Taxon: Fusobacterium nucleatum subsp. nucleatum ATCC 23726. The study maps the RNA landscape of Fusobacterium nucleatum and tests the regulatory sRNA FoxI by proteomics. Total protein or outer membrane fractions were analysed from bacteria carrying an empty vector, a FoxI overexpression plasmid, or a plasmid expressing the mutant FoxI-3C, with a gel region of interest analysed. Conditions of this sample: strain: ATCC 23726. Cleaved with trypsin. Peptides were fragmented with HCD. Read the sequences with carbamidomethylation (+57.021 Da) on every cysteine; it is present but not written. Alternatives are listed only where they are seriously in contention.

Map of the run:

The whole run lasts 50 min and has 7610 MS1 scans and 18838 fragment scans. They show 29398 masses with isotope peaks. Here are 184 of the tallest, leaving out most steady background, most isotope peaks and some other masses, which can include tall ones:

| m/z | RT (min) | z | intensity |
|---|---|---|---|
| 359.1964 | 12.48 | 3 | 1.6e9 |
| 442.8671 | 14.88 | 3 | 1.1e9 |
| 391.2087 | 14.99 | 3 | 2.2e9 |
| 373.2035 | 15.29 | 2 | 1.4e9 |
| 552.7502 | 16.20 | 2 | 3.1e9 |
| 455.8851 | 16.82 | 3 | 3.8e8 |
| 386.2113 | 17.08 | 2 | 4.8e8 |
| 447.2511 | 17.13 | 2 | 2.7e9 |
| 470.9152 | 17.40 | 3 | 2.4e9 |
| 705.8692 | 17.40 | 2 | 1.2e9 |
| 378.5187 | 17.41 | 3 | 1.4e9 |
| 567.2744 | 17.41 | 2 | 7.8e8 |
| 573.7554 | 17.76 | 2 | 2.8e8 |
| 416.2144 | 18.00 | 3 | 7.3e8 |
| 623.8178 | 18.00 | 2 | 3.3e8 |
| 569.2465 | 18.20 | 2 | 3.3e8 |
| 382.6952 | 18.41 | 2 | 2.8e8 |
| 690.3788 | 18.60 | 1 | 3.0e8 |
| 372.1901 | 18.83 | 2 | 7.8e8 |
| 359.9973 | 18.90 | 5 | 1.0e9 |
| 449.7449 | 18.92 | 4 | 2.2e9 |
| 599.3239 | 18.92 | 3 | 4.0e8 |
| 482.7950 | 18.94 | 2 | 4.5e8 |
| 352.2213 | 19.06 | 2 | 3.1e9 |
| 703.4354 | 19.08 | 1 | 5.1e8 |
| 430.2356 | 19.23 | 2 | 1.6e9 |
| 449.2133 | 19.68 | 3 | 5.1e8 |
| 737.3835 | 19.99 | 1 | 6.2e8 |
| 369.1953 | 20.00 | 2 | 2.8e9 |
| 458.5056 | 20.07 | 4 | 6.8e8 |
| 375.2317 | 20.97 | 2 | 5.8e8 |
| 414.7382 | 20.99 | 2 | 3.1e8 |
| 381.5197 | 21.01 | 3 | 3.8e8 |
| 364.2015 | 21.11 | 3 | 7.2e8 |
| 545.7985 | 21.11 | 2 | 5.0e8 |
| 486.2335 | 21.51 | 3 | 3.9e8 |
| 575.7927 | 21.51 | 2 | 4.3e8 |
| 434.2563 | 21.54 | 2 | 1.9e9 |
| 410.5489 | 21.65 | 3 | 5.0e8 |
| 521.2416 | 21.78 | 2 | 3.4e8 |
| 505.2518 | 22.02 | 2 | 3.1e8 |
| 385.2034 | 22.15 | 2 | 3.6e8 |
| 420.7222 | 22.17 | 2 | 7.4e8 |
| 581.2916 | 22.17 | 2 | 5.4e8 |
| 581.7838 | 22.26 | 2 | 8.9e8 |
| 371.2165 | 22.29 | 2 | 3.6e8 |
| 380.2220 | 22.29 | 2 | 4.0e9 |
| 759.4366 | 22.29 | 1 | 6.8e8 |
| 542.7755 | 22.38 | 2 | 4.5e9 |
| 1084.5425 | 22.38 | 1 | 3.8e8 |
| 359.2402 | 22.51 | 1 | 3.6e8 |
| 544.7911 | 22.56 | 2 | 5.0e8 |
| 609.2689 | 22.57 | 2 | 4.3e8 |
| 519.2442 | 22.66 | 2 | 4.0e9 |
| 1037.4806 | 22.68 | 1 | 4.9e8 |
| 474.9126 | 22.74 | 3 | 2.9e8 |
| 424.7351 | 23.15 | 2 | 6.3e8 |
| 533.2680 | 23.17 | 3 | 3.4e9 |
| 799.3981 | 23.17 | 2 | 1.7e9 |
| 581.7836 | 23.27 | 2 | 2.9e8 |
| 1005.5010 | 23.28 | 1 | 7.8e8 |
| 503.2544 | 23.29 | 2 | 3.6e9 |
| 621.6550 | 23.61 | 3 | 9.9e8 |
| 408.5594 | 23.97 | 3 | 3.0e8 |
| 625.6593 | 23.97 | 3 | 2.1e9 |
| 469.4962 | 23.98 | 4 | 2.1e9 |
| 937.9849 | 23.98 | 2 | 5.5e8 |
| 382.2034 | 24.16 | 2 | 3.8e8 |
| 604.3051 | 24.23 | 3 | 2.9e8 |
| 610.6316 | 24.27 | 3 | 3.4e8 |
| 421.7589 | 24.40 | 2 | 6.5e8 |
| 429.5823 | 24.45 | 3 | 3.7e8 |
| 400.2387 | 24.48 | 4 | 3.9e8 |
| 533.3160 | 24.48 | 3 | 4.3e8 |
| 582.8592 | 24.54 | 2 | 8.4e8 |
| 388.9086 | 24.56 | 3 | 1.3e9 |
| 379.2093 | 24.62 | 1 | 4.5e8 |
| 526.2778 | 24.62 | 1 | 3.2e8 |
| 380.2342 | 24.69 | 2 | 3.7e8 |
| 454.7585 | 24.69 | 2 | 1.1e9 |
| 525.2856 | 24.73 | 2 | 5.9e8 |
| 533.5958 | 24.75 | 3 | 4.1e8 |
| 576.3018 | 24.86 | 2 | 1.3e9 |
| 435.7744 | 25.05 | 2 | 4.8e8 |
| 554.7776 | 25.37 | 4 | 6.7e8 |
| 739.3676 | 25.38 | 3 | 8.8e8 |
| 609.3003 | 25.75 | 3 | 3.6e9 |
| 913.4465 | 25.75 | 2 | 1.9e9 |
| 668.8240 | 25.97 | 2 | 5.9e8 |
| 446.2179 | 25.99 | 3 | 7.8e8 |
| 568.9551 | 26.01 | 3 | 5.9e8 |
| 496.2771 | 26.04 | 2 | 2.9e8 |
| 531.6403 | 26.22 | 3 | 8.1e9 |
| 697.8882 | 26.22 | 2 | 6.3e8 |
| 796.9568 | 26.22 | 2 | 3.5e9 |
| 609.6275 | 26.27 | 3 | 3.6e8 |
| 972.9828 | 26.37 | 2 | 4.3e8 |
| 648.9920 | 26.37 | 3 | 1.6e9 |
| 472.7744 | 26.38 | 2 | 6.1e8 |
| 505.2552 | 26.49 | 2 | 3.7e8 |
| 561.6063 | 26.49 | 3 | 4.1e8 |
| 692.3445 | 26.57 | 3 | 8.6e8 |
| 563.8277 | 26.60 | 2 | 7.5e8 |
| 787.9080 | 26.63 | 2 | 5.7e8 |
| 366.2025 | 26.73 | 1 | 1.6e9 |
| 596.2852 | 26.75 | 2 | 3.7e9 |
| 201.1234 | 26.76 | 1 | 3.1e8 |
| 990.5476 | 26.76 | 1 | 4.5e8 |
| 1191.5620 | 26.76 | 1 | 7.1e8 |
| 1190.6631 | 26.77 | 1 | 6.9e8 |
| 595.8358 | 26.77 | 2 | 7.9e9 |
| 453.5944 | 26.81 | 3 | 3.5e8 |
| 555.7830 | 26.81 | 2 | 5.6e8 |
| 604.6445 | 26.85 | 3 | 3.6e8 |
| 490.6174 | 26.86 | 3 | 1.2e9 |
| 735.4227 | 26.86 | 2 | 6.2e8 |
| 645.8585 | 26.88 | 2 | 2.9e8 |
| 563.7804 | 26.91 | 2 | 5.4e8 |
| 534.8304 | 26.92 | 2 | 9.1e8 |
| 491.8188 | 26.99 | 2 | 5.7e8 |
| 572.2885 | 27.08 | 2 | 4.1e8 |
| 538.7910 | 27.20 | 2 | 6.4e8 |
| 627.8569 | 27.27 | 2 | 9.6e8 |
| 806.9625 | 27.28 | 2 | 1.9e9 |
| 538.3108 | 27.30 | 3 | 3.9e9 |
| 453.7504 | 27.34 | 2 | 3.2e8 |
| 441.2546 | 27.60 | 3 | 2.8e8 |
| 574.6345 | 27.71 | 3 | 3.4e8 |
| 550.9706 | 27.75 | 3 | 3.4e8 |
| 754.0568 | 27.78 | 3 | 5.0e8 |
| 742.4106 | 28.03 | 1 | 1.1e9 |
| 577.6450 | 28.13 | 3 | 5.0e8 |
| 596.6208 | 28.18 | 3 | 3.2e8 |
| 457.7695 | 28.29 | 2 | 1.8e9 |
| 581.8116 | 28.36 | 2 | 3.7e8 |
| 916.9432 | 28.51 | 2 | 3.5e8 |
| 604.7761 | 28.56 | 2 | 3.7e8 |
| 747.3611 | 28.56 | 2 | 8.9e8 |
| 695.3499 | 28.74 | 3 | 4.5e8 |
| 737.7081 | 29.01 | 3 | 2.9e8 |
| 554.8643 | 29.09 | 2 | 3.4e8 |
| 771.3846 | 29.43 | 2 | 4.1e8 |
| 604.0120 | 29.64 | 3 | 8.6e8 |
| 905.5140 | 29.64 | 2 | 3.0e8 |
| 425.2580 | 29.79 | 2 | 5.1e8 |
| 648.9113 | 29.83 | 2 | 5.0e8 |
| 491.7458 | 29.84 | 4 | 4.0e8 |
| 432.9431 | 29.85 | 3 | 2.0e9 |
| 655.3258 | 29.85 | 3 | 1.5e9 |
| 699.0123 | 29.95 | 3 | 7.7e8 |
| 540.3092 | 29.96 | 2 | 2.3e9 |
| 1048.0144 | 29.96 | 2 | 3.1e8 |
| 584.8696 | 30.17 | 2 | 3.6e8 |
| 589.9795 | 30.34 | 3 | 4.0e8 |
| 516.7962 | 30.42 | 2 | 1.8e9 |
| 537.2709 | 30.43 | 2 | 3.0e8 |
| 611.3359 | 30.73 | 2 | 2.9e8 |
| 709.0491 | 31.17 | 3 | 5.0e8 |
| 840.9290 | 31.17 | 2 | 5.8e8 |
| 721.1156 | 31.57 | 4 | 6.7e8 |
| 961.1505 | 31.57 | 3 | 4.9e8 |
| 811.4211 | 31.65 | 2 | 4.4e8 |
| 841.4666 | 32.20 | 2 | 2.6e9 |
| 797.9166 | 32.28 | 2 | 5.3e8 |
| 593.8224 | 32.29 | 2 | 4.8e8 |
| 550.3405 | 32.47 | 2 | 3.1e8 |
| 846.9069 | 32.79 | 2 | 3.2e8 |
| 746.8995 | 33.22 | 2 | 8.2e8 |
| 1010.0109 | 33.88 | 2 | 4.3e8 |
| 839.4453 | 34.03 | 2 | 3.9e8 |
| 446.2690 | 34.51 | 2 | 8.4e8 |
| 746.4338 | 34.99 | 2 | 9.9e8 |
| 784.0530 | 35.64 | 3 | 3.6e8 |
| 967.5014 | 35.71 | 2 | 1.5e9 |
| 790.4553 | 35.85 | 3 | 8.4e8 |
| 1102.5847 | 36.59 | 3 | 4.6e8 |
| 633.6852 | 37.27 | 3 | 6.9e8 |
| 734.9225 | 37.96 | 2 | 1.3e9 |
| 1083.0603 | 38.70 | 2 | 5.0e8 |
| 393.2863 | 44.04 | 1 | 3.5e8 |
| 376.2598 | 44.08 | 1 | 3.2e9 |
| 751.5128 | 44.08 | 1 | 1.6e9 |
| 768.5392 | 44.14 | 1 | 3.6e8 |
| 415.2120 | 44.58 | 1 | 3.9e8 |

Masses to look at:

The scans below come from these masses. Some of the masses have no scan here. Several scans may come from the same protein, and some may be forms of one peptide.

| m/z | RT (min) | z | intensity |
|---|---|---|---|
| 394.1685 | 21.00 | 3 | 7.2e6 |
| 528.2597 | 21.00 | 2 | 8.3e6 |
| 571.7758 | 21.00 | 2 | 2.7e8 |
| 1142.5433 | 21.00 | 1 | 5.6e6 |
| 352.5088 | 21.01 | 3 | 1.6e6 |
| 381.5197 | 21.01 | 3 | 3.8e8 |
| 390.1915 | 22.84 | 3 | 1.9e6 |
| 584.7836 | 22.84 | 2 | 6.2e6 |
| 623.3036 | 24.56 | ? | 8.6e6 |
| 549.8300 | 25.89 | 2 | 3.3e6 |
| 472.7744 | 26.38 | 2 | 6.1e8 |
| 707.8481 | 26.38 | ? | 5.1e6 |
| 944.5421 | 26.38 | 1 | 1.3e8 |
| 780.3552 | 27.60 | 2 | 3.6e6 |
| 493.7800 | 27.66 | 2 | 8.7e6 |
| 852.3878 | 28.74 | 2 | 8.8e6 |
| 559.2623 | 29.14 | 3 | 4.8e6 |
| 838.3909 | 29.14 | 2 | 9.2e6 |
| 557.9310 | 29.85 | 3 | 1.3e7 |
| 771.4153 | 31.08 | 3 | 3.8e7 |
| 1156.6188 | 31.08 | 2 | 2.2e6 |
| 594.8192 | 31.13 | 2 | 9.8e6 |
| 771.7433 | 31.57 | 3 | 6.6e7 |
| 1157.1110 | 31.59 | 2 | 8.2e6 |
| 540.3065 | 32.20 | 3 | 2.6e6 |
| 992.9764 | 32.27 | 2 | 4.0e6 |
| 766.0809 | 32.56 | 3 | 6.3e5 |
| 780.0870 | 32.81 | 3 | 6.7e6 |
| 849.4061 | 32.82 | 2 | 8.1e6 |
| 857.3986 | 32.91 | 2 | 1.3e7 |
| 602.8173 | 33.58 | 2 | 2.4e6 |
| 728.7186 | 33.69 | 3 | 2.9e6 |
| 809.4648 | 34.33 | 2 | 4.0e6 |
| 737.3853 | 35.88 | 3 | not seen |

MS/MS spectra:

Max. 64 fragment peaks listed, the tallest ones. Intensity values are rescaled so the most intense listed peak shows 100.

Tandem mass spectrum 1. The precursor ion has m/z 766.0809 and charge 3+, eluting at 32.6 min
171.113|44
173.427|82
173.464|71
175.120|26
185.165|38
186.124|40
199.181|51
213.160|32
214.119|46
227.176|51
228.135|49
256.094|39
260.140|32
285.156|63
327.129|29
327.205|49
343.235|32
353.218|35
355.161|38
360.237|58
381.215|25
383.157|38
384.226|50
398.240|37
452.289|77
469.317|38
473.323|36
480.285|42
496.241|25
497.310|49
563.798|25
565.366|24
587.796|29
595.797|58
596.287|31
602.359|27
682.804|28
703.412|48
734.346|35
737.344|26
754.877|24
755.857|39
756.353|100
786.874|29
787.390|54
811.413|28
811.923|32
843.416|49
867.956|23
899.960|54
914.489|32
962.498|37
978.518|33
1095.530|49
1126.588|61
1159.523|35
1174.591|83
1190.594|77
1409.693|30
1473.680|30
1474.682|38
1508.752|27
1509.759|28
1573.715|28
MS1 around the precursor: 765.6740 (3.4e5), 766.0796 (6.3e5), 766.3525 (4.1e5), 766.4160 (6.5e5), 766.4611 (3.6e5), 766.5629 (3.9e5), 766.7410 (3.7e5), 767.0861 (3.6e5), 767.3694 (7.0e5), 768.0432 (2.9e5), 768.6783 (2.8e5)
Interpretation: LGLNVLLVNGEPDQMTEIGRK
Est. probability: 99%
What each peak is: y10 1174.591; int. GLN 285.156; y3 360.237; y14^2 787.390; int. GLNV 384.226; b5 497.310; int. LNV 327.205; y6 703.412; b2 171.113; b5-17 480.285; y13 1474.682; a5 469.317; b4 398.240; y8 962.498; y4 473.323; y10^2 587.796; y5 602.359; b4-17 381.215

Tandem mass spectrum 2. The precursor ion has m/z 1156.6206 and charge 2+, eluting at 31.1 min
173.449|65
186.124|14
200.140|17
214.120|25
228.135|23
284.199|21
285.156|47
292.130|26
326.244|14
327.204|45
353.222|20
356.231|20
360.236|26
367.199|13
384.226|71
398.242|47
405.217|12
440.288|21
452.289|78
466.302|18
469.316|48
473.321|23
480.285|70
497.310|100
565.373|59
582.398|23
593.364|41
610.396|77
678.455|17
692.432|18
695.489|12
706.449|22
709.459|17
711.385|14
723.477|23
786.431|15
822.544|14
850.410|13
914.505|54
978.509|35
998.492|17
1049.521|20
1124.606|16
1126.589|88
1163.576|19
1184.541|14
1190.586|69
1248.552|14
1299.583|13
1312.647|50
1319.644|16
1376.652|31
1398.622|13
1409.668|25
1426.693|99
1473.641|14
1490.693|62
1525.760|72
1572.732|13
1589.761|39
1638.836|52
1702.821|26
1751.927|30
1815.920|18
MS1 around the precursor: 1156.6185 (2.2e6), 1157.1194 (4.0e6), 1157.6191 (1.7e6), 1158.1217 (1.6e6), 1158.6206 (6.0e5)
Relative to scan 1, this peptide measures about 16.01 Da heavier. Shared peaks include scan 1's b4, b5, y3 and y4. Moved by the same mass: scan 1's y8 to 978.509, y10 to 1190.586, y13 to 1490.693.
Interpretation: LGLNVLLVNGEPDQM[Oxidation]TEIGRK
Est. probability: 99%
What each peak is: b5 497.310; y13-64 1426.693; y10-64 1126.589; b6 610.396; y14-64 1525.760; int. GLNV 384.226; b5-17 480.285; y10 1190.586; y13 1490.693; y8-64 914.505; y12-64 1312.647; a5 469.316; int. GLN 285.156; b4 398.242; int. LNV 327.204; b6-17 593.364; y14 1589.761; y8 978.509; y12 1376.652; y16-64 1751.927; y3 360.236; b7 723.477; a6 582.398; y4 473.321; b7-17 706.449; int. LNVL 440.288; b3 284.199; y16 1815.920; y11 1319.644; b8 822.544; int. VLL 326.244; y14-17 1572.732

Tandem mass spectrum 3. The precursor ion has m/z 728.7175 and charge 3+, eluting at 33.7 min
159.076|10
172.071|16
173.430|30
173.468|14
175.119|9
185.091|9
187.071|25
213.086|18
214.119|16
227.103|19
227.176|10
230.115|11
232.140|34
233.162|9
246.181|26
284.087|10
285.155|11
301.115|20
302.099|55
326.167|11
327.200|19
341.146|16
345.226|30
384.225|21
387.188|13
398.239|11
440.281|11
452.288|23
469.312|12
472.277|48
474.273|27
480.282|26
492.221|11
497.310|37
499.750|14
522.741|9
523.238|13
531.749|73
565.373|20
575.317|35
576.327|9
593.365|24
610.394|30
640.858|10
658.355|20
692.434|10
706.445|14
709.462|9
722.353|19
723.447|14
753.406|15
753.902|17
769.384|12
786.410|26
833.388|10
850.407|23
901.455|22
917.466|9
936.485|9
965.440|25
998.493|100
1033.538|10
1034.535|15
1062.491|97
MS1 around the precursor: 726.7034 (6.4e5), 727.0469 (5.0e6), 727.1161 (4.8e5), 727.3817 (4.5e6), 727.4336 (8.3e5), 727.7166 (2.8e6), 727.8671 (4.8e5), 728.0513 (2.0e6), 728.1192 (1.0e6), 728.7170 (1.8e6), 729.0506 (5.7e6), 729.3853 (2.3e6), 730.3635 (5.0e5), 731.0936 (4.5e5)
Against scan 2, this peptide measures about 128.10 Da lighter. Recurring here: that scan's b4, b5 and b6. Moved by the same mass: that scan's y3 to 232.140 (y2 here), y4 to 345.226 (y3 here), y8 to 850.407 (y7 here), y10 to 1062.491 (y9 here).
Interpretation: LGLNVLLVNGEPDQM[Oxidation]TEIGR
Est. probability: 98%
What each peak is: y9-64 998.493; y9 1062.491; y9^2 531.749; b5 497.310; y5 575.317; y2 232.140; b6 610.394; y3 345.226; y4 474.273; y7-64 786.410; b5-17 480.282; int. GE 187.071; y8 965.440; b6-17 593.365; y7 850.407; int. GLNV 384.225; int. NGE 301.115; y6-64 658.355; int. EP 227.103; y6 722.353; int. PD 213.086; int. NV 214.119; int. NG 172.071; int. PDQ 341.146; y9-64^2 499.750; b7-17 706.445; y9-17^2 523.238; a5 469.312; b4 398.239; int. GLN 285.155; y7-17 833.388; int. GE-28 159.076; int. LL 227.176; int. PD-28 185.091; y9-18^2 522.741; y1 175.119

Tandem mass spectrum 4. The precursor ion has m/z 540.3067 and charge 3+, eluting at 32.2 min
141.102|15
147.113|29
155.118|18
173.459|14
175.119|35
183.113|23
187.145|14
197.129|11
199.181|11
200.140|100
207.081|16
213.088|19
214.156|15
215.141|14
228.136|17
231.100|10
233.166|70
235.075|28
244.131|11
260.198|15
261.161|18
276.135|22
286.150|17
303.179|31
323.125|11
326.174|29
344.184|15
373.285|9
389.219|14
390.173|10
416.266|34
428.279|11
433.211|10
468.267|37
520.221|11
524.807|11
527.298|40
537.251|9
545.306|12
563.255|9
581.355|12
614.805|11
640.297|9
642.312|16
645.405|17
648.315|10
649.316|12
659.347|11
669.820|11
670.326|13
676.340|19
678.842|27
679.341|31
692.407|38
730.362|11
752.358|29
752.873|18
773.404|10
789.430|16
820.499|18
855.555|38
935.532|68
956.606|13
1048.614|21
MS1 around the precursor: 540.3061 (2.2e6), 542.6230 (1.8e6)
Interpretation: NIETLIN[Deamidated]KGFDIIK
Est. probability: 99%
What each peak is: a2 200.140; y8 935.532; y6 692.407; y8^2 468.267; int. IET-18 326.174; y1 147.113; y9 1048.614; y7 820.499; b2 228.136; y2 260.198; int. IET 344.184; y3^2 187.145; y10^2 581.355; b11-18^2 614.805; y9^2 524.807; int. GFDI 433.211; y3 373.285

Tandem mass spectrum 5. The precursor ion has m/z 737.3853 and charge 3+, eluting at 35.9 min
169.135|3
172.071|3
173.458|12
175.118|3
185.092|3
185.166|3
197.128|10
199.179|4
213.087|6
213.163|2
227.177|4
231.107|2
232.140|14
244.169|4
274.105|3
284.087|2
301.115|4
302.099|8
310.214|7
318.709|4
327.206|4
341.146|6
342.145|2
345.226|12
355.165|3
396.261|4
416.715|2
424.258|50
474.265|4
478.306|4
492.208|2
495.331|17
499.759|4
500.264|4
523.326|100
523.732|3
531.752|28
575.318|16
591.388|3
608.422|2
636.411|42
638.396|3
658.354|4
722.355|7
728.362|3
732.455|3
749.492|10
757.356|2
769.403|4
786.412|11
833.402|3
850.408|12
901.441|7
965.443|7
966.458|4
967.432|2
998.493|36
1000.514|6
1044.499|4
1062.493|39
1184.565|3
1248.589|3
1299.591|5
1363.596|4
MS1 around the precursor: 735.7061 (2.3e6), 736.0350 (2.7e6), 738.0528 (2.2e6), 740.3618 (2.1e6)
Compared with scan 3, this peptide measures about 26.00 Da heavier. Recurring here: scan 3's y3, y4, y5, y6, y7, y8, y9 and y9^2. Shifted by that mass: that scan's b5 to 523.326, b6 to 636.411.
Interpretation: [Delta:H(2)C(2)]-LGLNVLLVNGEPDQM[Oxidation]TEIGR
Est. probability: 90%
What each peak is: b5 523.326; b4 424.258; b6 636.411; y9 1062.493; y9-64 998.493; y9^2 531.752; a5 495.331; y5 575.318; y2 232.140; y7 850.408; y3 345.226; y7-64 786.412; b2 197.128; b7 749.492; b3 310.214; y8 965.443; y6 722.355; y8-64 901.441; int. PD 213.087; int. PDQ 341.146; y6-64 658.354; y4 474.265; a4 396.261; int. LL-28 199.179; int. LNV 327.206; int. NGE 301.115; int. LL 227.177; int. PD-28 185.092; y1 175.118; int. VL-28 185.166; a2 169.135; y11-64 1184.565; int. NG 172.071; int. VL 213.163

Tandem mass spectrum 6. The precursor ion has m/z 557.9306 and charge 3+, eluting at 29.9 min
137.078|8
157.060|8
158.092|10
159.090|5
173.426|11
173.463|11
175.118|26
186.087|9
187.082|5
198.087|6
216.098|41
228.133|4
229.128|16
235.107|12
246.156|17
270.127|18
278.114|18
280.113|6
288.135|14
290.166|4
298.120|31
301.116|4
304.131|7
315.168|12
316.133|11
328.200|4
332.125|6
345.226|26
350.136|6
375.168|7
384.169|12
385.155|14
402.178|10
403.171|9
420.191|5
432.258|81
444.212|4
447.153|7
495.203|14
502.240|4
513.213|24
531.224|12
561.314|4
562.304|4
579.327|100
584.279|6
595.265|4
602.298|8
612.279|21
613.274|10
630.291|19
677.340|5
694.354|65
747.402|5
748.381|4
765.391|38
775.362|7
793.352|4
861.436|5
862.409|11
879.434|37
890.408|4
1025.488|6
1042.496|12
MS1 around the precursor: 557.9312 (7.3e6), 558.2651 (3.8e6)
Interpretation: EWSQVYNADFSVAR
Est. probability: 99%
What each peak is: y5 579.327; y4 432.258; y6 694.354; int. SQ 216.098; y7 765.391; y8 879.434; b2-18 298.120; y3 345.226; y1 175.118; b4-18 513.213; b5-18 612.279; b5 630.291; int. YN 278.114; y2 246.156; y2-17 229.128; b3-18 385.155; a2 288.135; int. SQV 315.168; int. FS 235.107; int. WSQ-18 384.169; b4 531.224; y9 1042.496; y8-17 862.409; b2 316.133; int. WSQ 402.178; y1-17 158.092; int. NA 186.087; a5 602.298; a3 375.168; int. DFS-18 332.125; int. SQ-18 198.087; int. DFS 350.136; imm(W) 159.090; y3-17 328.200; int. NAD 301.116; y5^2 290.166; y5-18 561.314; y5-17 562.304; b6 793.352; int. QV 228.133

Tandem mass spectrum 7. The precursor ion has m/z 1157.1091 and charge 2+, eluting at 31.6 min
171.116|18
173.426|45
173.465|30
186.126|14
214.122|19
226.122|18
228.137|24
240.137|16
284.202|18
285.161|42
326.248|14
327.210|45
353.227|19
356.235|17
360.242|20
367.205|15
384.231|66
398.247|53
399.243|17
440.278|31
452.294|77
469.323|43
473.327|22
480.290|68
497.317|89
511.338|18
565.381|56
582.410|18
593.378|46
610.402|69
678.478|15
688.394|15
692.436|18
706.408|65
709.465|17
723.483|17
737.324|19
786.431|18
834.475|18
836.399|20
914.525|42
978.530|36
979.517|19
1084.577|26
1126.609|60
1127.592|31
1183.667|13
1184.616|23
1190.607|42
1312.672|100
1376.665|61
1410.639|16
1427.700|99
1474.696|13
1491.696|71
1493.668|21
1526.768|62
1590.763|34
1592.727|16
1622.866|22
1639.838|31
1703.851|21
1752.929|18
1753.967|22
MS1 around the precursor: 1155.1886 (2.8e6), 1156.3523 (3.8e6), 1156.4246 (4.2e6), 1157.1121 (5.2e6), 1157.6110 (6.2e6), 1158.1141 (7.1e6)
Compared with scan 2, the neutral mass is about 0.98 Da heavier. Shared peaks include scan 2's b5, b6, b7, y3, y4, y8, y10 and y12. Shifted by that mass: scan 2's y13 to 1491.696, y14 to 1590.763.
Interpretation: LGLNVLLVN[Deamidated]GEPDQM[Oxidation]TEIGRK
Est. probability: 98%
What each peak is: y12-64 1312.672; y13-64 1427.700; b5 497.317; y13 1491.696; b6 610.402; b5-17 480.290; int. GLNV 384.231; y14-64 1526.768; y12 1376.665; y10-64 1126.609; b4 398.247; b6-17 593.378; int. LNV 327.210; a5 469.323; y8-64 914.525; y10 1190.607; int. GLN 285.161; y8 978.530; y14 1590.763; y4 473.327; y15 1703.851; y3 360.242; a6 582.410; b3 284.202; b2 171.116; b7 723.483; int. VLL 326.248

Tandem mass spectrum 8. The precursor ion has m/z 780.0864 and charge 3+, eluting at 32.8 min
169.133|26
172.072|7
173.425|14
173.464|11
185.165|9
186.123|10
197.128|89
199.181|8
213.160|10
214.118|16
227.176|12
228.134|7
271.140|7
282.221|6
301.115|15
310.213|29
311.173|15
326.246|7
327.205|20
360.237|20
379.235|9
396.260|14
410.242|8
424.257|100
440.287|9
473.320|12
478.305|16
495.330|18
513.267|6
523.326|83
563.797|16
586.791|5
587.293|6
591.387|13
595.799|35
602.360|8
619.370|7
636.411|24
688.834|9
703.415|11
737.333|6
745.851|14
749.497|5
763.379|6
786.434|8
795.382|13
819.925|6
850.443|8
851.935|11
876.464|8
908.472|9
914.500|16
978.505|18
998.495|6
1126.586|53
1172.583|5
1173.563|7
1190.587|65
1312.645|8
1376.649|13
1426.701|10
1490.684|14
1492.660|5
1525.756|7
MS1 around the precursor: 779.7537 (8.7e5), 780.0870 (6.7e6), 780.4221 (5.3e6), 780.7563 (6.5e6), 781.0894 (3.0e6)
Relative to scan 2, the neutral mass is about 26.01 Da heavier. Shared peaks include that scan's y3, y4, y8, y10, y12 and y13. Moved by the same mass: scan 2's b3 to 310.213, b4 to 424.257, b5 to 523.326, b6 to 636.411, b7 to 749.497.
Interpretation: [Delta:H(2)C(2)]-LGLNVLLVNGEPDQM[Oxidation]TEIGRK
Est. probability: 90%
What each peak is: b4 424.257; b2 197.128; b5 523.326; y10 1190.587; y10-64 1126.586; y10^2 595.799; b3 310.213; a2 169.133; b6 636.411; y3 360.237; int. LNV 327.205; a5 495.330; y8 978.505; int. NV 214.118; y10-64^2 563.797; int. NGE 301.115; y13 1490.684; y13^2 745.851; a4 396.260; y12 1376.649; y14^2 795.382; int. LL 227.176; y4 473.320; y6 703.415; y15^2 851.935; y13-64 1426.701; int. NV-28 186.123; int. VL 213.160; y16^2 908.472; int. LNVL 440.287; int. VL-28 185.165; y12^2 688.834; y12-64 1312.645; y7 850.443; y5 602.360; int. LL-28 199.181; int. NG 172.072; y10-17 1173.563; y14-64 1525.756; int. VNG 271.140; int. VLL 326.246; int. LN 228.134; y13-17^2 737.333; a3 282.221; y15-64^2 819.925; y10-17^2 587.293; y10-18 1172.583; y10-18^2 586.791; b7 749.497

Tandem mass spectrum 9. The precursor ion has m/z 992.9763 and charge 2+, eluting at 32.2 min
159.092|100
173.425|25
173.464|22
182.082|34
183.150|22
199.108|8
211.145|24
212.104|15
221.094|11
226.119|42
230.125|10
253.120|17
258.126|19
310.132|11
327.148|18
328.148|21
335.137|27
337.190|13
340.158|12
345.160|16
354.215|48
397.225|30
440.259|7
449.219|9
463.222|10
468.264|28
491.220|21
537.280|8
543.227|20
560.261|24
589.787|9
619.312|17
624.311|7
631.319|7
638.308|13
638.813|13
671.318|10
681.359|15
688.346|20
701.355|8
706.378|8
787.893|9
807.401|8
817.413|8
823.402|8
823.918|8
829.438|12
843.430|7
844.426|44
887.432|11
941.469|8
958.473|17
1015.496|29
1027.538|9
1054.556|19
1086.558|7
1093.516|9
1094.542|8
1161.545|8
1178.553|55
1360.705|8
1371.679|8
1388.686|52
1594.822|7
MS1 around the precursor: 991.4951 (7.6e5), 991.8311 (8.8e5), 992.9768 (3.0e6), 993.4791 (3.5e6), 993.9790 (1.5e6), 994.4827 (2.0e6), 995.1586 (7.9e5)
Interpretation: YGNPQKPTEYPLWASAY
Est. probability: 99%
What each peak is: imm(W) 159.092; b10 1178.553; b12 1388.686; int. PQK 354.215; y1 182.082; int. PLW 397.225; b9 1015.496; int. PLWA 468.264; b3 335.137; b5 560.261; int. PTEY 491.220; b6 688.346; b5-17 543.227; int. WAS-18 327.148; y2 253.120; int. WAS 345.160; int. PQKPTE 681.359; b11^2 13C 638.813; b11^2 638.308; y3 340.158; b2 221.094; b6-17 671.318; b10^2 589.787; b13^2 787.893; b10-17 1161.545; y7 807.401; int. PTEYPL 701.355; a12 1360.705; y14-17^2 817.413; b14^2 823.402; b12-17 1371.679

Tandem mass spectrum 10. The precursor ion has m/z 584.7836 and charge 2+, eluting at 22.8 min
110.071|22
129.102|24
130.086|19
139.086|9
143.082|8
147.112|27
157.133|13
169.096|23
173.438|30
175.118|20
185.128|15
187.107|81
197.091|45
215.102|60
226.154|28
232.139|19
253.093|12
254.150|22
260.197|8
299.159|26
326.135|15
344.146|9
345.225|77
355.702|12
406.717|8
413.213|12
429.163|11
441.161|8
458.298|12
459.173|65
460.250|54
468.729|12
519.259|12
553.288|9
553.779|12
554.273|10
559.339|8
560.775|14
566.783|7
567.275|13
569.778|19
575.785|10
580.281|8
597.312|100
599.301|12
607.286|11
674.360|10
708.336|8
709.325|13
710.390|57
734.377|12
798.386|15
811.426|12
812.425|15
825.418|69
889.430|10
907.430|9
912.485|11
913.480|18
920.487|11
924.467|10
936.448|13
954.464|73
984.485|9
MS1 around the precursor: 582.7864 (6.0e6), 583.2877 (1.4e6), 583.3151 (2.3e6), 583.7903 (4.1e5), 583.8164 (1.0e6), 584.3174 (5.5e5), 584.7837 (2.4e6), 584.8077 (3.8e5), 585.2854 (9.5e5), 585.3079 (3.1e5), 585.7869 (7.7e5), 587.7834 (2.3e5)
Interpretation: [Delta:H(2)C(2)]-STEDLHDLGR
Est. probability: 85%
What each peak is: y5 597.312; a2 187.107; y3 345.225; y8 954.464; y7 825.418; b4 459.173; b2 215.102; y6 710.390; y4 460.250; b2-18 197.091; y5^2 299.159; imm(H) 110.071; y1 175.118; y2 232.139; b3-18 326.135; y8-18 936.448; b6 709.325; y7^2 413.213; y6^2 355.702; int. HD 253.093; y9-18^2 519.259; y8-18^2 468.729; precursor-18^2 575.785; b3 344.146; y5-17 580.281; b4-18 441.161

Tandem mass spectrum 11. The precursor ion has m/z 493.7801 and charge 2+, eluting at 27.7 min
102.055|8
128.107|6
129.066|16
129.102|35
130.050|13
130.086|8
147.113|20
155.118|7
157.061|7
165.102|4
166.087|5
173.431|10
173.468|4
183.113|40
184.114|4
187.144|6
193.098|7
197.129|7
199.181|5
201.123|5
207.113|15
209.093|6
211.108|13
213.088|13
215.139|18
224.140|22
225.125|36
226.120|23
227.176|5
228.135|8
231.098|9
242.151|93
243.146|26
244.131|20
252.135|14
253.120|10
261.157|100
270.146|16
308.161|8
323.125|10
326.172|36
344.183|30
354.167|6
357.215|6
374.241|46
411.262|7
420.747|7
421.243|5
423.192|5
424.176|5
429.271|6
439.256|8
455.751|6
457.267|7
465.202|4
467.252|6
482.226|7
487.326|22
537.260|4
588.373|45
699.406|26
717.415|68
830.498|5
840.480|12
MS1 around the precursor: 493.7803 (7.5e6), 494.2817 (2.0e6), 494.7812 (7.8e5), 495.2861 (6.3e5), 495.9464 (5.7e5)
Interpretation: [Acetyl]-NIETLINK
Est. probability: 85%
What each peak is: y2 261.157; a2 242.151; y6 717.415; y3 374.241; y5 588.373; int. IET-18 326.172; y1-18 129.102; int. IET 344.183; y6-18 699.406; y2-18 243.146; y4 487.326; y2-17 244.131; y1 147.113; int. TL 215.139; a1 129.066; b2 270.146; b2-18 252.135; int. ET-18 213.088; b2-17 253.120; int. ET 231.098; y1-17 130.086; int. IN 228.135; imm(E) 102.055; b4-18 482.226; int. TL-18 197.129; int. IETL 457.267; b1 157.061; y3-17 357.215; int. TL-28 187.144; int. LI-28 199.181; int. LI 227.176; y7 830.498

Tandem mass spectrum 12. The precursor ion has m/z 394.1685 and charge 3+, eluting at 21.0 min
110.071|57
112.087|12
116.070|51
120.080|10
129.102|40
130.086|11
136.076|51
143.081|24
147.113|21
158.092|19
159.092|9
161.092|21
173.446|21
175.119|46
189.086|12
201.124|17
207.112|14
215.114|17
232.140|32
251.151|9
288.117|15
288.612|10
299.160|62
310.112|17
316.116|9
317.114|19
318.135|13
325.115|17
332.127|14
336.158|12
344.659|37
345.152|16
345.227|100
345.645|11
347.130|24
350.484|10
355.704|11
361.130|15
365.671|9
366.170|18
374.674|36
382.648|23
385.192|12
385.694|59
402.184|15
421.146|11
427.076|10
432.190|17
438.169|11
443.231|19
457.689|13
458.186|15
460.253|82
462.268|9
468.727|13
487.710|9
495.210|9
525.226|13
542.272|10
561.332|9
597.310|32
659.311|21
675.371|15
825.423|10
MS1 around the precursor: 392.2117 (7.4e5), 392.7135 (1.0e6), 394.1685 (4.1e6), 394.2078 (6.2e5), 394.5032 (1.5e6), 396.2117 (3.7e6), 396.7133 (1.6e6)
Relative to scan 10, the neutral mass is about 11.93 Da heavier. Shared peaks include that scan's y1, y2, y3, y4, y5, y5^2, y6^2 and y7.
Interpretation: STEDLHDLGR plus a calcium ion in place of two protons (+37.947 Da), site not determined
Est. probability: 90%
What each peak is: y3 345.227; y4 460.253; y5^2 299.160; imm(H) 110.071; y1 175.119; y2 232.140; y5 597.310; a2 161.092; y1-17 158.092; y4-17 443.231; y2-17 215.114; b6^2 361.130; b2 189.086; imm(R-17) 112.087; y6^2 355.704; y7 825.423; y8-18^2 487.710

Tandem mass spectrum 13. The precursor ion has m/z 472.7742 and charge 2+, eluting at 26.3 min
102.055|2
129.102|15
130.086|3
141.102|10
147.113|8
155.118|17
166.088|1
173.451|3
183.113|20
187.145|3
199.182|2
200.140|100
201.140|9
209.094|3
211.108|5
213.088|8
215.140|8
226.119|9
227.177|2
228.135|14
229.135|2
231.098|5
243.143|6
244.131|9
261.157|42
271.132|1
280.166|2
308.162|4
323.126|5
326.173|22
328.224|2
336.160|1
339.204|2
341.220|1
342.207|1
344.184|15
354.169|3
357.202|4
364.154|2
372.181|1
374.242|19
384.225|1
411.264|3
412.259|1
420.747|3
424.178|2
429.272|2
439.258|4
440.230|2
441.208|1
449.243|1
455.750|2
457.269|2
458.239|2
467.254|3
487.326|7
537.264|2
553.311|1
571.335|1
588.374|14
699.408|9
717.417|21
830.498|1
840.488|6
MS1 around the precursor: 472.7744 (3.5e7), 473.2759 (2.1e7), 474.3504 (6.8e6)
Against scan 11, the neutral mass is about 42.01 Da lighter. Recurring here: that scan's y1, y2, y3, y4, y5, y6 and y7. Shifted by that mass: that scan's b2 to 228.135.
Interpretation: NIETLINK
Est. probability: 98%
What each peak is: a2 200.140; y2 261.157; int. IET-18 326.173; y6 717.417; y3 374.242; int. IET 344.184; y1-18 129.102; b2 228.135; y5 588.374; y6-18 699.408; y2-17 244.131; int. ET-18 213.088; int. TL 215.140; y1 147.113; y4 487.326; int. ET 231.098; b2-17 211.108; int. TL-28 187.145; y1-17 130.086; int. IETL 457.269; int. LI-28 199.182; imm(E) 102.055; int. LI 227.177; int. TLI 328.224; y7 830.498; int. LIN 341.220

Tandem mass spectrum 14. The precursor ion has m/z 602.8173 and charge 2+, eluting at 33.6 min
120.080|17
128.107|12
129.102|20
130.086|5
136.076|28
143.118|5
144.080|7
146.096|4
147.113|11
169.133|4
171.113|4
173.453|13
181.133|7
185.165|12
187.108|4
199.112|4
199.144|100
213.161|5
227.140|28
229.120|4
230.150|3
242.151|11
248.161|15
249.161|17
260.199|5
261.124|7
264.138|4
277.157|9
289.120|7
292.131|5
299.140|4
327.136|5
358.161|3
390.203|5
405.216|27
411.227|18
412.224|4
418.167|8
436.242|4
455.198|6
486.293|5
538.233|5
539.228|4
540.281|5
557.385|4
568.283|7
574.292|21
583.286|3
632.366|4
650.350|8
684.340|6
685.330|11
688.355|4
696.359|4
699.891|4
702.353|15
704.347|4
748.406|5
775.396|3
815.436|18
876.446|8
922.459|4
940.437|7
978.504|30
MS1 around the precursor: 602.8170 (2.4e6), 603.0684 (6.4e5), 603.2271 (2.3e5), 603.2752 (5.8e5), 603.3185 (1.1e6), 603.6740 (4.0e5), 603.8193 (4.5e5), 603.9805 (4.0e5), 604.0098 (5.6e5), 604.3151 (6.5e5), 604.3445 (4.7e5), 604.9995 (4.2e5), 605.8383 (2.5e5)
Interpretation: [Acetyl]-AIYLQYYTK
Est. probability: 85%
What each peak is: a2 199.144; y7 978.504; imm(Y) 136.076; b2 227.140; int. YLQ 405.216; y4 574.292; y1-18 129.102; y6 815.436; y3 411.227; int. IY-28 249.161; y2 248.161; y5 702.353; y5-17 685.330; int. LQ 242.151; y1 147.113; int. IY 277.157; int. YLQY 568.283; b7-17 940.437; int. QYY 455.198; y5-18 684.340; b3 390.203; y1-17 130.086; int. QY 292.131; int. YY 327.136; int. QY-28 264.138; int. YY-28 299.140; y2-18 230.150

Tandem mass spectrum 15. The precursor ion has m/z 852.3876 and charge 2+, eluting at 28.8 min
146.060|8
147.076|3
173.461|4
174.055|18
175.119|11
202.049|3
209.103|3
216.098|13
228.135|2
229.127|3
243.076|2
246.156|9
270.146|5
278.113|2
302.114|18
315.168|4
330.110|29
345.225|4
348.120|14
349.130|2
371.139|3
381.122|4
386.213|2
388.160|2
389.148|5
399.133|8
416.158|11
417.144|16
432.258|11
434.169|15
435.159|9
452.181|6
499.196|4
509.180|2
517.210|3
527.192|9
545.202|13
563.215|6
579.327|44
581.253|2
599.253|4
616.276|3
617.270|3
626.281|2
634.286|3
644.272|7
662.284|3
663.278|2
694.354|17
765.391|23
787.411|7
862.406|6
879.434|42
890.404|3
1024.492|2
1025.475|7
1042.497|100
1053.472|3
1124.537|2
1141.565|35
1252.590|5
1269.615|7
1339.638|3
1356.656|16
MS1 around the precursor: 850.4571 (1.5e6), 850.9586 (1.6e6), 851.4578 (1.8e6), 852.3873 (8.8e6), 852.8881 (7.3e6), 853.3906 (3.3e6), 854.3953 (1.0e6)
Against scan 6, the neutral mass is about 31.99 Da heavier. The peaks in common include that scan's y2, y3, y4, y5, y6, y7, y8 and y9. Shifted by that mass: scan 6's b2 to 348.120, b4 to 563.215, b5 to 662.284.
Interpretation: EW[Dioxidation]SQVYNADFSVAR
Est. probability: 90%
What each peak is: y9 1042.497; y5 579.327; y8 879.434; y10 1141.565; b2-18 330.110; y7 765.391; y6 694.354; b3-18 417.144; y12 1356.656; int. W[Dioxidation]SQ 434.169; b2 348.120; b4-18 545.202; int. SQ 216.098; y1 175.119; y4 432.258; int. W[Dioxidation]SQ-18 416.158; y2 246.156; y9-17 1025.475; y11 1269.615; b5-18 644.272; b4 563.215; y8-17 862.406; y11-17 1252.590; y3 345.225; int. SQV 315.168; b5 662.284; y2-17 229.127; a5 634.286; y12-17 1339.638; y9-18 1024.492; int. QV 228.135; int. YN 278.113; y10-17 1124.537

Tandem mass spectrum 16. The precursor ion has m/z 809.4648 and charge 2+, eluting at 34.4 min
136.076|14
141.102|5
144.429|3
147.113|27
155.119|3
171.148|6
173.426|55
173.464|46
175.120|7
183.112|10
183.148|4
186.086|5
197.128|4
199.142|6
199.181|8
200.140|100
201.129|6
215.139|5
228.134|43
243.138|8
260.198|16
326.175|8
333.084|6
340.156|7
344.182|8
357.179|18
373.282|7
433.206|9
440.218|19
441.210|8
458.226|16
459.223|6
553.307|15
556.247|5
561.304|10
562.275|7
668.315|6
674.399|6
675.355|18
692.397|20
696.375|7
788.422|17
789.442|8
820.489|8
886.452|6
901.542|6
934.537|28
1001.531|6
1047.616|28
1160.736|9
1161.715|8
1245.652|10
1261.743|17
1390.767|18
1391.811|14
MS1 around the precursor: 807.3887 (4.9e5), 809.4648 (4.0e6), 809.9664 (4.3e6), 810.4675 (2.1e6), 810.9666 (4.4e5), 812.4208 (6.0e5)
Relative to scan 4, the neutral mass is about 0.98 Da lighter. The peaks in common include that scan's b2, y1, y2, y3, y6 and y7. Moved by the same mass: scan 4's y8 to 934.537, y9 to 1047.616.
Interpretation: NIETLINKGFDIIK
Est. probability: 99%
What each peak is: a2 200.140; b2 228.134; y9 1047.616; y8 934.537; y1 147.113; y6 692.397; b4-18 440.218; y12 1390.767; b3 357.179; y11 1261.743; y2 260.198; b4 458.226; b5-18 553.307; b11 1245.652; int. GFDI 433.206; y7 820.489; int. IET 344.182; b3-17 340.156; y3 373.282; y6-18 674.399; int. TL 215.139; int. TL-18 197.128

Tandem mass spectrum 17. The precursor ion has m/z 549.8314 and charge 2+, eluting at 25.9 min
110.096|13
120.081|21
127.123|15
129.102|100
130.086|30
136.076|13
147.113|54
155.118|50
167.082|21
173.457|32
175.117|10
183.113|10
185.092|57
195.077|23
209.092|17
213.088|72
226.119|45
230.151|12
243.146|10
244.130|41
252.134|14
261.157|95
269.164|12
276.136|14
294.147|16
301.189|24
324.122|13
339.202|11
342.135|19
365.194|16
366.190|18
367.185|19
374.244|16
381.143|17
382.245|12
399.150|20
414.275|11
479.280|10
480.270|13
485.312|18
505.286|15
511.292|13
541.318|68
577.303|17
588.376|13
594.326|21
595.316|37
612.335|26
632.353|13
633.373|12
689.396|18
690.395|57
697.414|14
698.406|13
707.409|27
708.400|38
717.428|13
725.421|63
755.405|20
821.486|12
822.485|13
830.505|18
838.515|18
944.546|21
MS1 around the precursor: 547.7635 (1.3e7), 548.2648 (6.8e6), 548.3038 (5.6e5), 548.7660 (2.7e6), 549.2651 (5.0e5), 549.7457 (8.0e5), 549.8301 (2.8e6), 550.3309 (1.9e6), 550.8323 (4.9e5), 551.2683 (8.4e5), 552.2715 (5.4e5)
Relative to scan 13, this peptide measures about 154.11 Da heavier. The peaks in common include scan 13's y1, y2, y3, y5, y6 and y7. Shifted by that mass: that scan's b2 to 382.245 (b3 here).
Interpretation: [Delta:H(2)C(2)]-KNIETLINK
Est. probability: 90%
What each peak is: y1-18 129.102; y2 261.157; precursor-17^2 541.318; b6 725.421; y1 147.113; b1 155.118; y2-17 244.130; b6-17 708.400; b5-17 595.316; y1-17 130.086; b6-18 707.409; b5 612.335; y8 944.546; b5-18 594.326; b7 838.515; y7 830.505; y3 374.244; a1 127.123; b2-17 252.134; y6 717.428; b4 511.292; y5 588.376; b2 269.164; b3 382.245; b7-17 821.486; y2-18 243.146

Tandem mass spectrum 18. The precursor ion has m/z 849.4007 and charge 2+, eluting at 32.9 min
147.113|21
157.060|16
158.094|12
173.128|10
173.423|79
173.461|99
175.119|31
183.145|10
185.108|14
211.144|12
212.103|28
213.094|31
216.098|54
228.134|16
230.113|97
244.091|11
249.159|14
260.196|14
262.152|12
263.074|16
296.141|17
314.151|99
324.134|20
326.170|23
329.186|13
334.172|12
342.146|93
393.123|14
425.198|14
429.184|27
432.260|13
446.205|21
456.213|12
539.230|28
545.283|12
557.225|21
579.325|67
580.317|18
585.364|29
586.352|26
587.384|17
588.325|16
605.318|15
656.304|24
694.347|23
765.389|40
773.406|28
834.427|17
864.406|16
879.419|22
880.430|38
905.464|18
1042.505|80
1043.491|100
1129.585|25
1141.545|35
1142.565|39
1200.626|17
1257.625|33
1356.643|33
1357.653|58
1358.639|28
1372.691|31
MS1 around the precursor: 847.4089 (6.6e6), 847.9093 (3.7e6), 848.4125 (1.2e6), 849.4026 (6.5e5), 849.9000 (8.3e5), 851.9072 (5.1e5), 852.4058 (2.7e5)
Relative to scan 6, the neutral mass is about 26.02 Da heavier. The peaks in common include scan 6's y1, y4, y5, y6, y7, y8 and y9. Shifted by that mass: that scan's b2 to 342.146, b5 to 656.304.
Interpretation: [Delta:H(2)C(2)]-EWSQVYNADFSVAR
Est. probability: 85%
What each peak is: a2 314.151; b2 342.146; y9 1042.505; y5 579.325; y7 765.389; y10 1141.545; y12 1356.643; y1 175.119; b4-18 539.230; b3 429.184; b5 656.304; y6 694.347; y8 879.419; b4 557.225; b2-18 324.134; y4 432.260; y1-17 158.094

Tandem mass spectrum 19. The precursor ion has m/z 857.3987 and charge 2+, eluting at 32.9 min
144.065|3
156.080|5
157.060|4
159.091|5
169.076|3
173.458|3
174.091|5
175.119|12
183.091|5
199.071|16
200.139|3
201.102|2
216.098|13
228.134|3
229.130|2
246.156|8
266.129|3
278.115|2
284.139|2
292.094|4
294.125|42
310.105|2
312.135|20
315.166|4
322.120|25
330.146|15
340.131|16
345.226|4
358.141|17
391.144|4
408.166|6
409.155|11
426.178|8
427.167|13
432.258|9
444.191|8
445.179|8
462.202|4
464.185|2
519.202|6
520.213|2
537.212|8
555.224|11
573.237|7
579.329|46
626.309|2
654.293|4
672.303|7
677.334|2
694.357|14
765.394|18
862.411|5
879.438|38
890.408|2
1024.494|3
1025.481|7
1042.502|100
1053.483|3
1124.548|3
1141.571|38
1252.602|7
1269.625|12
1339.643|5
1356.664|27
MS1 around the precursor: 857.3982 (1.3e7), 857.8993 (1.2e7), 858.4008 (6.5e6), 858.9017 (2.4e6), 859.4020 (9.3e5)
Relative to scan 6, this peptide measures about 42.01 Da heavier. Recurring here: that scan's y2, y3, y4, y5, y6, y7, y8 and y9. Shifted by that mass: that scan's b2 to 358.141, b4 to 573.237, b5 to 672.303.
Interpretation: [Acetyl]-EWSQVYNADFSVAR
Est. probability: 80%
What each peak is: y9 1042.502; y5 579.329; y8 879.438; y10 1141.571; y12 1356.664; y7 765.394; b2 358.141; b2-18 340.131; a2 330.146; y6 694.357; int. SQ 216.098; b3-18 427.167; y11 1269.625; y1 175.119; b4-18 555.224; y4 432.258; y2 246.156; b3 445.179; y11-17 1252.602; b4 573.237; y9-17 1025.481; b5 672.303; y8-17 862.411; imm(W) 159.091; y12-17 1339.643; y3 345.226; b5-18 654.293; int. SQV 315.166; a1 144.065; int. QV-28 200.139; y9-18 1024.494; y10-17 1124.548; int. QV 228.134; y2-17 229.130; int. YN 278.115; y11-18^2 626.309; y6-17 677.334

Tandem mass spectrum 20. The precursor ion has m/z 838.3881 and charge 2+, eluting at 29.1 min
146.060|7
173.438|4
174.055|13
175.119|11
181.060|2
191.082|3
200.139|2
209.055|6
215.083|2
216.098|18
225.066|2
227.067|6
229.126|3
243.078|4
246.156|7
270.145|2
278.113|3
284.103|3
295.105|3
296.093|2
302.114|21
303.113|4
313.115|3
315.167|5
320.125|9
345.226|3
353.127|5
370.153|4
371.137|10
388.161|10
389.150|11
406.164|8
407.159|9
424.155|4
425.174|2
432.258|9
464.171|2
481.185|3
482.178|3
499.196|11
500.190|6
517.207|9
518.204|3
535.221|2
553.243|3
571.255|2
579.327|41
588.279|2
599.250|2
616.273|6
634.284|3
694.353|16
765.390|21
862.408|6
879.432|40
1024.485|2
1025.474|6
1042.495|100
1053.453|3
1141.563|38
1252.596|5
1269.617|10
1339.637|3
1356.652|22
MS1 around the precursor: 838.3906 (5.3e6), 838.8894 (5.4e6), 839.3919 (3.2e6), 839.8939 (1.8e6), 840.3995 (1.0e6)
Compared with scan 6, the neutral mass is about 3.99 Da heavier. Recurring here: scan 6's y2, y3, y4, y5, y6, y7, y8 and y9. Shifted by that mass: that scan's b2 to 320.125, b4 to 535.221, b5 to 634.284.
Interpretation: EW[Trp->Kynurenin]SQVYNADFSVAR
Est. probability: 90%
What each peak is: y9 1042.495; y5 579.327; y8 879.432; y10 1141.563; y12 1356.652; b2-18 302.114; y7 765.390; int. SQ 216.098; y6 694.353; b3-18 389.150; y1 175.119; y11 1269.617; b3 407.159; y4 432.258; b4-18 517.207; b2 320.125; y2 246.156; y9-17 1025.474; y8-17 862.408; b5-18 616.273; int. SQV 315.167; y11-17 1252.596; y2-17 229.126; y3 345.226; y12-17 1339.637; b5 634.284; int. W[Trp->Kynurenin]S 278.113; b4 535.221; y9-18 1024.485

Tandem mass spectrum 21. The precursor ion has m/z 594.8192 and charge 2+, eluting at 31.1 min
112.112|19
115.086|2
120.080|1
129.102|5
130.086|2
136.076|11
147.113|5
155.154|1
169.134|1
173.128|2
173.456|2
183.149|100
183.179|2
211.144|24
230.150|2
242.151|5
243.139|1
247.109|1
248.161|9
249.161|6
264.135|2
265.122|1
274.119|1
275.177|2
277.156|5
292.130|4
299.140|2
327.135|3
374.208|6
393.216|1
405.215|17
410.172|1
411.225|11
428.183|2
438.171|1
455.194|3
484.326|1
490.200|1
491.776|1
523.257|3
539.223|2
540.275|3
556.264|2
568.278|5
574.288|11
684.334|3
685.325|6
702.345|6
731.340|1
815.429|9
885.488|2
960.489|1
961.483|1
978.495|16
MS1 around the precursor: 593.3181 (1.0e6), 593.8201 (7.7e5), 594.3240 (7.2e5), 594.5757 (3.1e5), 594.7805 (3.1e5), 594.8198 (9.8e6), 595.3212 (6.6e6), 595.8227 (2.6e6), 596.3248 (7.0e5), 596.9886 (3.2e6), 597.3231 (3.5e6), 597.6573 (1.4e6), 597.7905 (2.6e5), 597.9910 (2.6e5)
Relative to scan 14, the neutral mass is about 16.00 Da lighter. The peaks in common include that scan's y1, y2, y3, y4, y5, y6 and y7. Shifted by that mass: scan 14's b2 to 211.144, b3 to 374.208.
Interpretation: [Delta:H(2)C(2)]-AIYLQYYTK
Est. probability: 85%
What each peak is: a2 183.149; b2 211.144; int. YLQ 405.215; y7 978.495; y4 574.288; imm(Y) 136.076; y3 411.225; y2 248.161; y6 815.429; y5 702.345; int. IY-28 249.161; y5-17 685.325; b3 374.208; int. LQ 242.151; int. YLQY 568.278; y1 147.113; y1-18 129.102; int. IY 277.156; int. QY 292.130; int. QYY 455.194; y5-18 684.334; int. YY 327.135; y2-18 230.150; int. QY-28 264.135; int. YY-28 299.140; y1-17 130.086; int. YYT 428.183; y3-18 393.216; y7-18 960.489; int. YYT-18 410.172

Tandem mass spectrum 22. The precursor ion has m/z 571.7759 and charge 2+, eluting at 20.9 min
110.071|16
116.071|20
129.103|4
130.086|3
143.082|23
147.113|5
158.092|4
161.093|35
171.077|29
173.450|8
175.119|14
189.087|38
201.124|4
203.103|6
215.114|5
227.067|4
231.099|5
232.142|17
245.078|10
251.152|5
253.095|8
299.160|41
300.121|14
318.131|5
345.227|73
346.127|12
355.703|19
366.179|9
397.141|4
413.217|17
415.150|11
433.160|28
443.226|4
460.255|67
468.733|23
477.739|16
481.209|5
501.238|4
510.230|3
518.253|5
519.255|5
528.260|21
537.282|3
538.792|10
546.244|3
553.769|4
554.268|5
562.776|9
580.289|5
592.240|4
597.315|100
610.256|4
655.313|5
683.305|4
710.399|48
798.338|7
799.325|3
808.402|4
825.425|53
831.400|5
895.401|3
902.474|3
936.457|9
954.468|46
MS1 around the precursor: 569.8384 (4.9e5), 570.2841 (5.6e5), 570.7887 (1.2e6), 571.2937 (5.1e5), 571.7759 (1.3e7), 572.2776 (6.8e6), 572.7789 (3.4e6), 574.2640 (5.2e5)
Compared with scan 10, the neutral mass is about 26.02 Da lighter. Recurring here: that scan's y4, y5, y5^2, y6, y6^2, y7, y7^2 and y8. Moved by the same mass: that scan's b2 to 189.087, b3 to 318.131, b4 to 433.160, b6 to 683.305.
Interpretation: STEDLHDLGR
Est. probability: 99%
What each peak is: y5 597.315; y3 345.227; y4 460.255; y7 825.425; y6 710.399; y8 954.468; y5^2 299.160; b2 189.087; a2 161.093; b2-18 171.077; b4 433.160; y8-18^2 468.733; y9^2 528.260; y6^2 355.703; y2 232.142; y7^2 413.217; imm(H) 110.071; y8^2 477.739; y1 175.119; b3-18 300.121; int. TED 346.127; b4-18 415.150; int. ED 245.078; int. DLH 366.179; y8-18 936.457; precursor-18^2 562.776; int. HD 253.095; b7 798.338; int. TE-28 203.103; y9-18^2 519.255; a6 655.313; b3 318.131; int. LH 251.152; y5-17 580.289; int. TE 231.099; y2-17 215.114; int. DLHD 481.209; b6 683.305; int. ED-18 227.067; y7-17 808.402; y4-17 443.226; y1-17 158.092; b5 546.244

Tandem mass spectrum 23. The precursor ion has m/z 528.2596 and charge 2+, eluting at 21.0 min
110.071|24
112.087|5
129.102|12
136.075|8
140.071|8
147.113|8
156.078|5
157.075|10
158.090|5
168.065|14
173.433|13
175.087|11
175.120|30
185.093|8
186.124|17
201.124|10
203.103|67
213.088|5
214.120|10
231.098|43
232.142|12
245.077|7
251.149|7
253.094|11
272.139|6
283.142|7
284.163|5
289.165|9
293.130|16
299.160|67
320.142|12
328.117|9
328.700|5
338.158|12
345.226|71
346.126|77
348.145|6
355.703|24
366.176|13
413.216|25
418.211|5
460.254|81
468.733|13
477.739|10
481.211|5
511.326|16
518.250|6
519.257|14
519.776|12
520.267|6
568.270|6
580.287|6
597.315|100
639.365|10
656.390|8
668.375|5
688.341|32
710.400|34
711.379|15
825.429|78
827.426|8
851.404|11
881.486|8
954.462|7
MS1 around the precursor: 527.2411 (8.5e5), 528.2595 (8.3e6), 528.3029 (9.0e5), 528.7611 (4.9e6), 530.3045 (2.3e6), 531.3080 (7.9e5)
Relative to scan 22, this peptide measures about 87.03 Da lighter. The two peak together, so the shorter may have broken off the longer in the ion source. Shared peaks include that scan's y5, y5^2, y6, y6^2, y7, y7^2, y8 and y8^2. Shifted by that mass: that scan's b3 to 231.098 (b2 here), b4 to 346.126 (b3 here).
Interpretation: TEDLHDLGR
Est. probability: 99%
What each peak is: y5 597.315; y4 460.254; y7 825.429; b3 346.126; y3 345.226; y5^2 299.160; a2 203.103; b2 231.098; y6 710.400; y1 175.120; y7^2 413.216; imm(H) 110.071; y6^2 355.703; precursor-18^2 519.257; y8-18^2 468.733; int. DLH 366.176; y2 232.142; int. HD 253.094; y8^2 477.739; b3-18 328.117; y8 954.462; int. ED 245.077; int. LH 251.149; y5-17 580.287; b2-18 213.088; imm(R-17) 112.087

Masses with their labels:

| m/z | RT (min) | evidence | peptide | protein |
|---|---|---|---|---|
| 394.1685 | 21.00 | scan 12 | STEDLHDLGR with a calcium ion in place of two protons (+37.947 Da); the site is not settled | N-acetyl sugar amidotransferase (D5RFF6) |
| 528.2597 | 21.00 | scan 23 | TEDLHDLGR | N-acetyl sugar amidotransferase (D5RFF6) |
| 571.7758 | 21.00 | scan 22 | STEDLHDLGR | N-acetyl sugar amidotransferase (D5RFF6) |
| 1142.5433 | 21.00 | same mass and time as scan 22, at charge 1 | STEDLHDLGR | N-acetyl sugar amidotransferase (D5RFF6) |
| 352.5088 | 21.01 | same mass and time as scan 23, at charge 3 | TEDLHDLGR | N-acetyl sugar amidotransferase (D5RFF6) |
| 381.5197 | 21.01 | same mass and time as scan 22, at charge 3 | STEDLHDLGR | N-acetyl sugar amidotransferase (D5RFF6) |
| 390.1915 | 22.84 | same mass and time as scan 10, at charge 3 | [Delta:H(2)C(2)]-STEDLHDLGR | N-acetyl sugar amidotransferase (D5RFF6) |
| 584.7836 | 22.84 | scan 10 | [Delta:H(2)C(2)]-STEDLHDLGR | N-acetyl sugar amidotransferase (D5RFF6) |
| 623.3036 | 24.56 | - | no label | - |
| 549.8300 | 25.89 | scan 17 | [Delta:H(2)C(2)]-KNIETLINK | N-acetyl sugar amidotransferase (D5RFF6) |
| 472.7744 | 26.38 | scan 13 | NIETLINK | N-acetyl sugar amidotransferase (D5RFF6) |
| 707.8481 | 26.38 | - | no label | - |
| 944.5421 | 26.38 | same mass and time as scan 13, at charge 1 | NIETLINK | N-acetyl sugar amidotransferase (D5RFF6) |
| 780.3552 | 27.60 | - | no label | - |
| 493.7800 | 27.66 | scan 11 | [Acetyl]-NIETLINK | N-acetyl sugar amidotransferase (D5RFF6) |
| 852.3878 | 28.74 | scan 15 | EW[Dioxidation]SQVYNADFSVAR | N-acetyl sugar amidotransferase (D5RFF6) |
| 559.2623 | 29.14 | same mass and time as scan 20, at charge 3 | EW[Trp->Kynurenin]SQVYNADFSVAR | N-acetyl sugar amidotransferase (D5RFF6) |
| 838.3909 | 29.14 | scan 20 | EW[Trp->Kynurenin]SQVYNADFSVAR | N-acetyl sugar amidotransferase (D5RFF6) |
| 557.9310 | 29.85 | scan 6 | EWSQVYNADFSVAR | N-acetyl sugar amidotransferase (D5RFF6) |
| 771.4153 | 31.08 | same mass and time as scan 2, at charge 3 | LGLNVLLVNGEPDQM[Oxidation]TEIGRK | N-acetyl sugar amidotransferase (D5RFF6) |
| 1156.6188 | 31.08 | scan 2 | LGLNVLLVNGEPDQM[Oxidation]TEIGRK | N-acetyl sugar amidotransferase (D5RFF6) |
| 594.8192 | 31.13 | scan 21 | [Delta:H(2)C(2)]-AIYLQYYTK | N-acetyl sugar amidotransferase (D5RFF6) |
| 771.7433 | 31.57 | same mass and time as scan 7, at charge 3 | LGLNVLLVN[Deamidated]GEPDQM[Oxidation]TEIGRK | N-acetyl sugar amidotransferase (D5RFF6) |
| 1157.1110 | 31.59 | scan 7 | LGLNVLLVN[Deamidated]GEPDQM[Oxidation]TEIGRK | N-acetyl sugar amidotransferase (D5RFF6) |
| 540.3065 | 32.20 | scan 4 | NIETLIN[Deamidated]KGFDIIK | N-acetyl sugar amidotransferase (D5RFF6) |
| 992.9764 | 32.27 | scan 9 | YGNPQKPTEYPLWASAY | N-acetyl sugar amidotransferase (D5RFF6) |
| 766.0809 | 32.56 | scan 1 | LGLNVLLVNGEPDQMTEIGRK | N-acetyl sugar amidotransferase (D5RFF6) |
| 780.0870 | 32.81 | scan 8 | [Delta:H(2)C(2)]-LGLNVLLVNGEPDQM[Oxidation]TEIGRK | N-acetyl sugar amidotransferase (D5RFF6) |
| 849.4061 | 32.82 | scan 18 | [Delta:H(2)C(2)]-EWSQVYNADFSVAR | N-acetyl sugar amidotransferase (D5RFF6) |
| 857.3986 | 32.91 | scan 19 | [Acetyl]-EWSQVYNADFSVAR (uncertain) | N-acetyl sugar amidotransferase (D5RFF6), if the peptide is right |
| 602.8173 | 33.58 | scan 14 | [Acetyl]-AIYLQYYTK | N-acetyl sugar amidotransferase (D5RFF6) |
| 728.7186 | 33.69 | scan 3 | LGLNVLLVNGEPDQM[Oxidation]TEIGR | N-acetyl sugar amidotransferase (D5RFF6) |
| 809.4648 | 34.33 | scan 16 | NIETLINKGFDIIK | N-acetyl sugar amidotransferase (D5RFF6) |
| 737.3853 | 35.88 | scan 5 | [Delta:H(2)C(2)]-LGLNVLLVNGEPDQM[Oxidation]TEIGR | N-acetyl sugar amidotransferase (D5RFF6) |

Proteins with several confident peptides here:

- Scans 1, 2, 3, 4, 5, 6, 7, 8, 9, 10, 11, 12, 13, 14, 15, 16, 17, 18, 20, 21, 22 and 23: 10 peptides of N-acetyl sugar amidotransferase (HMPREF0397_1941, D5RFF6). These scans cover residues 83-117, 136-152, 231-253 and 259-268 of its 374 residues. Scan 19 may belong here too.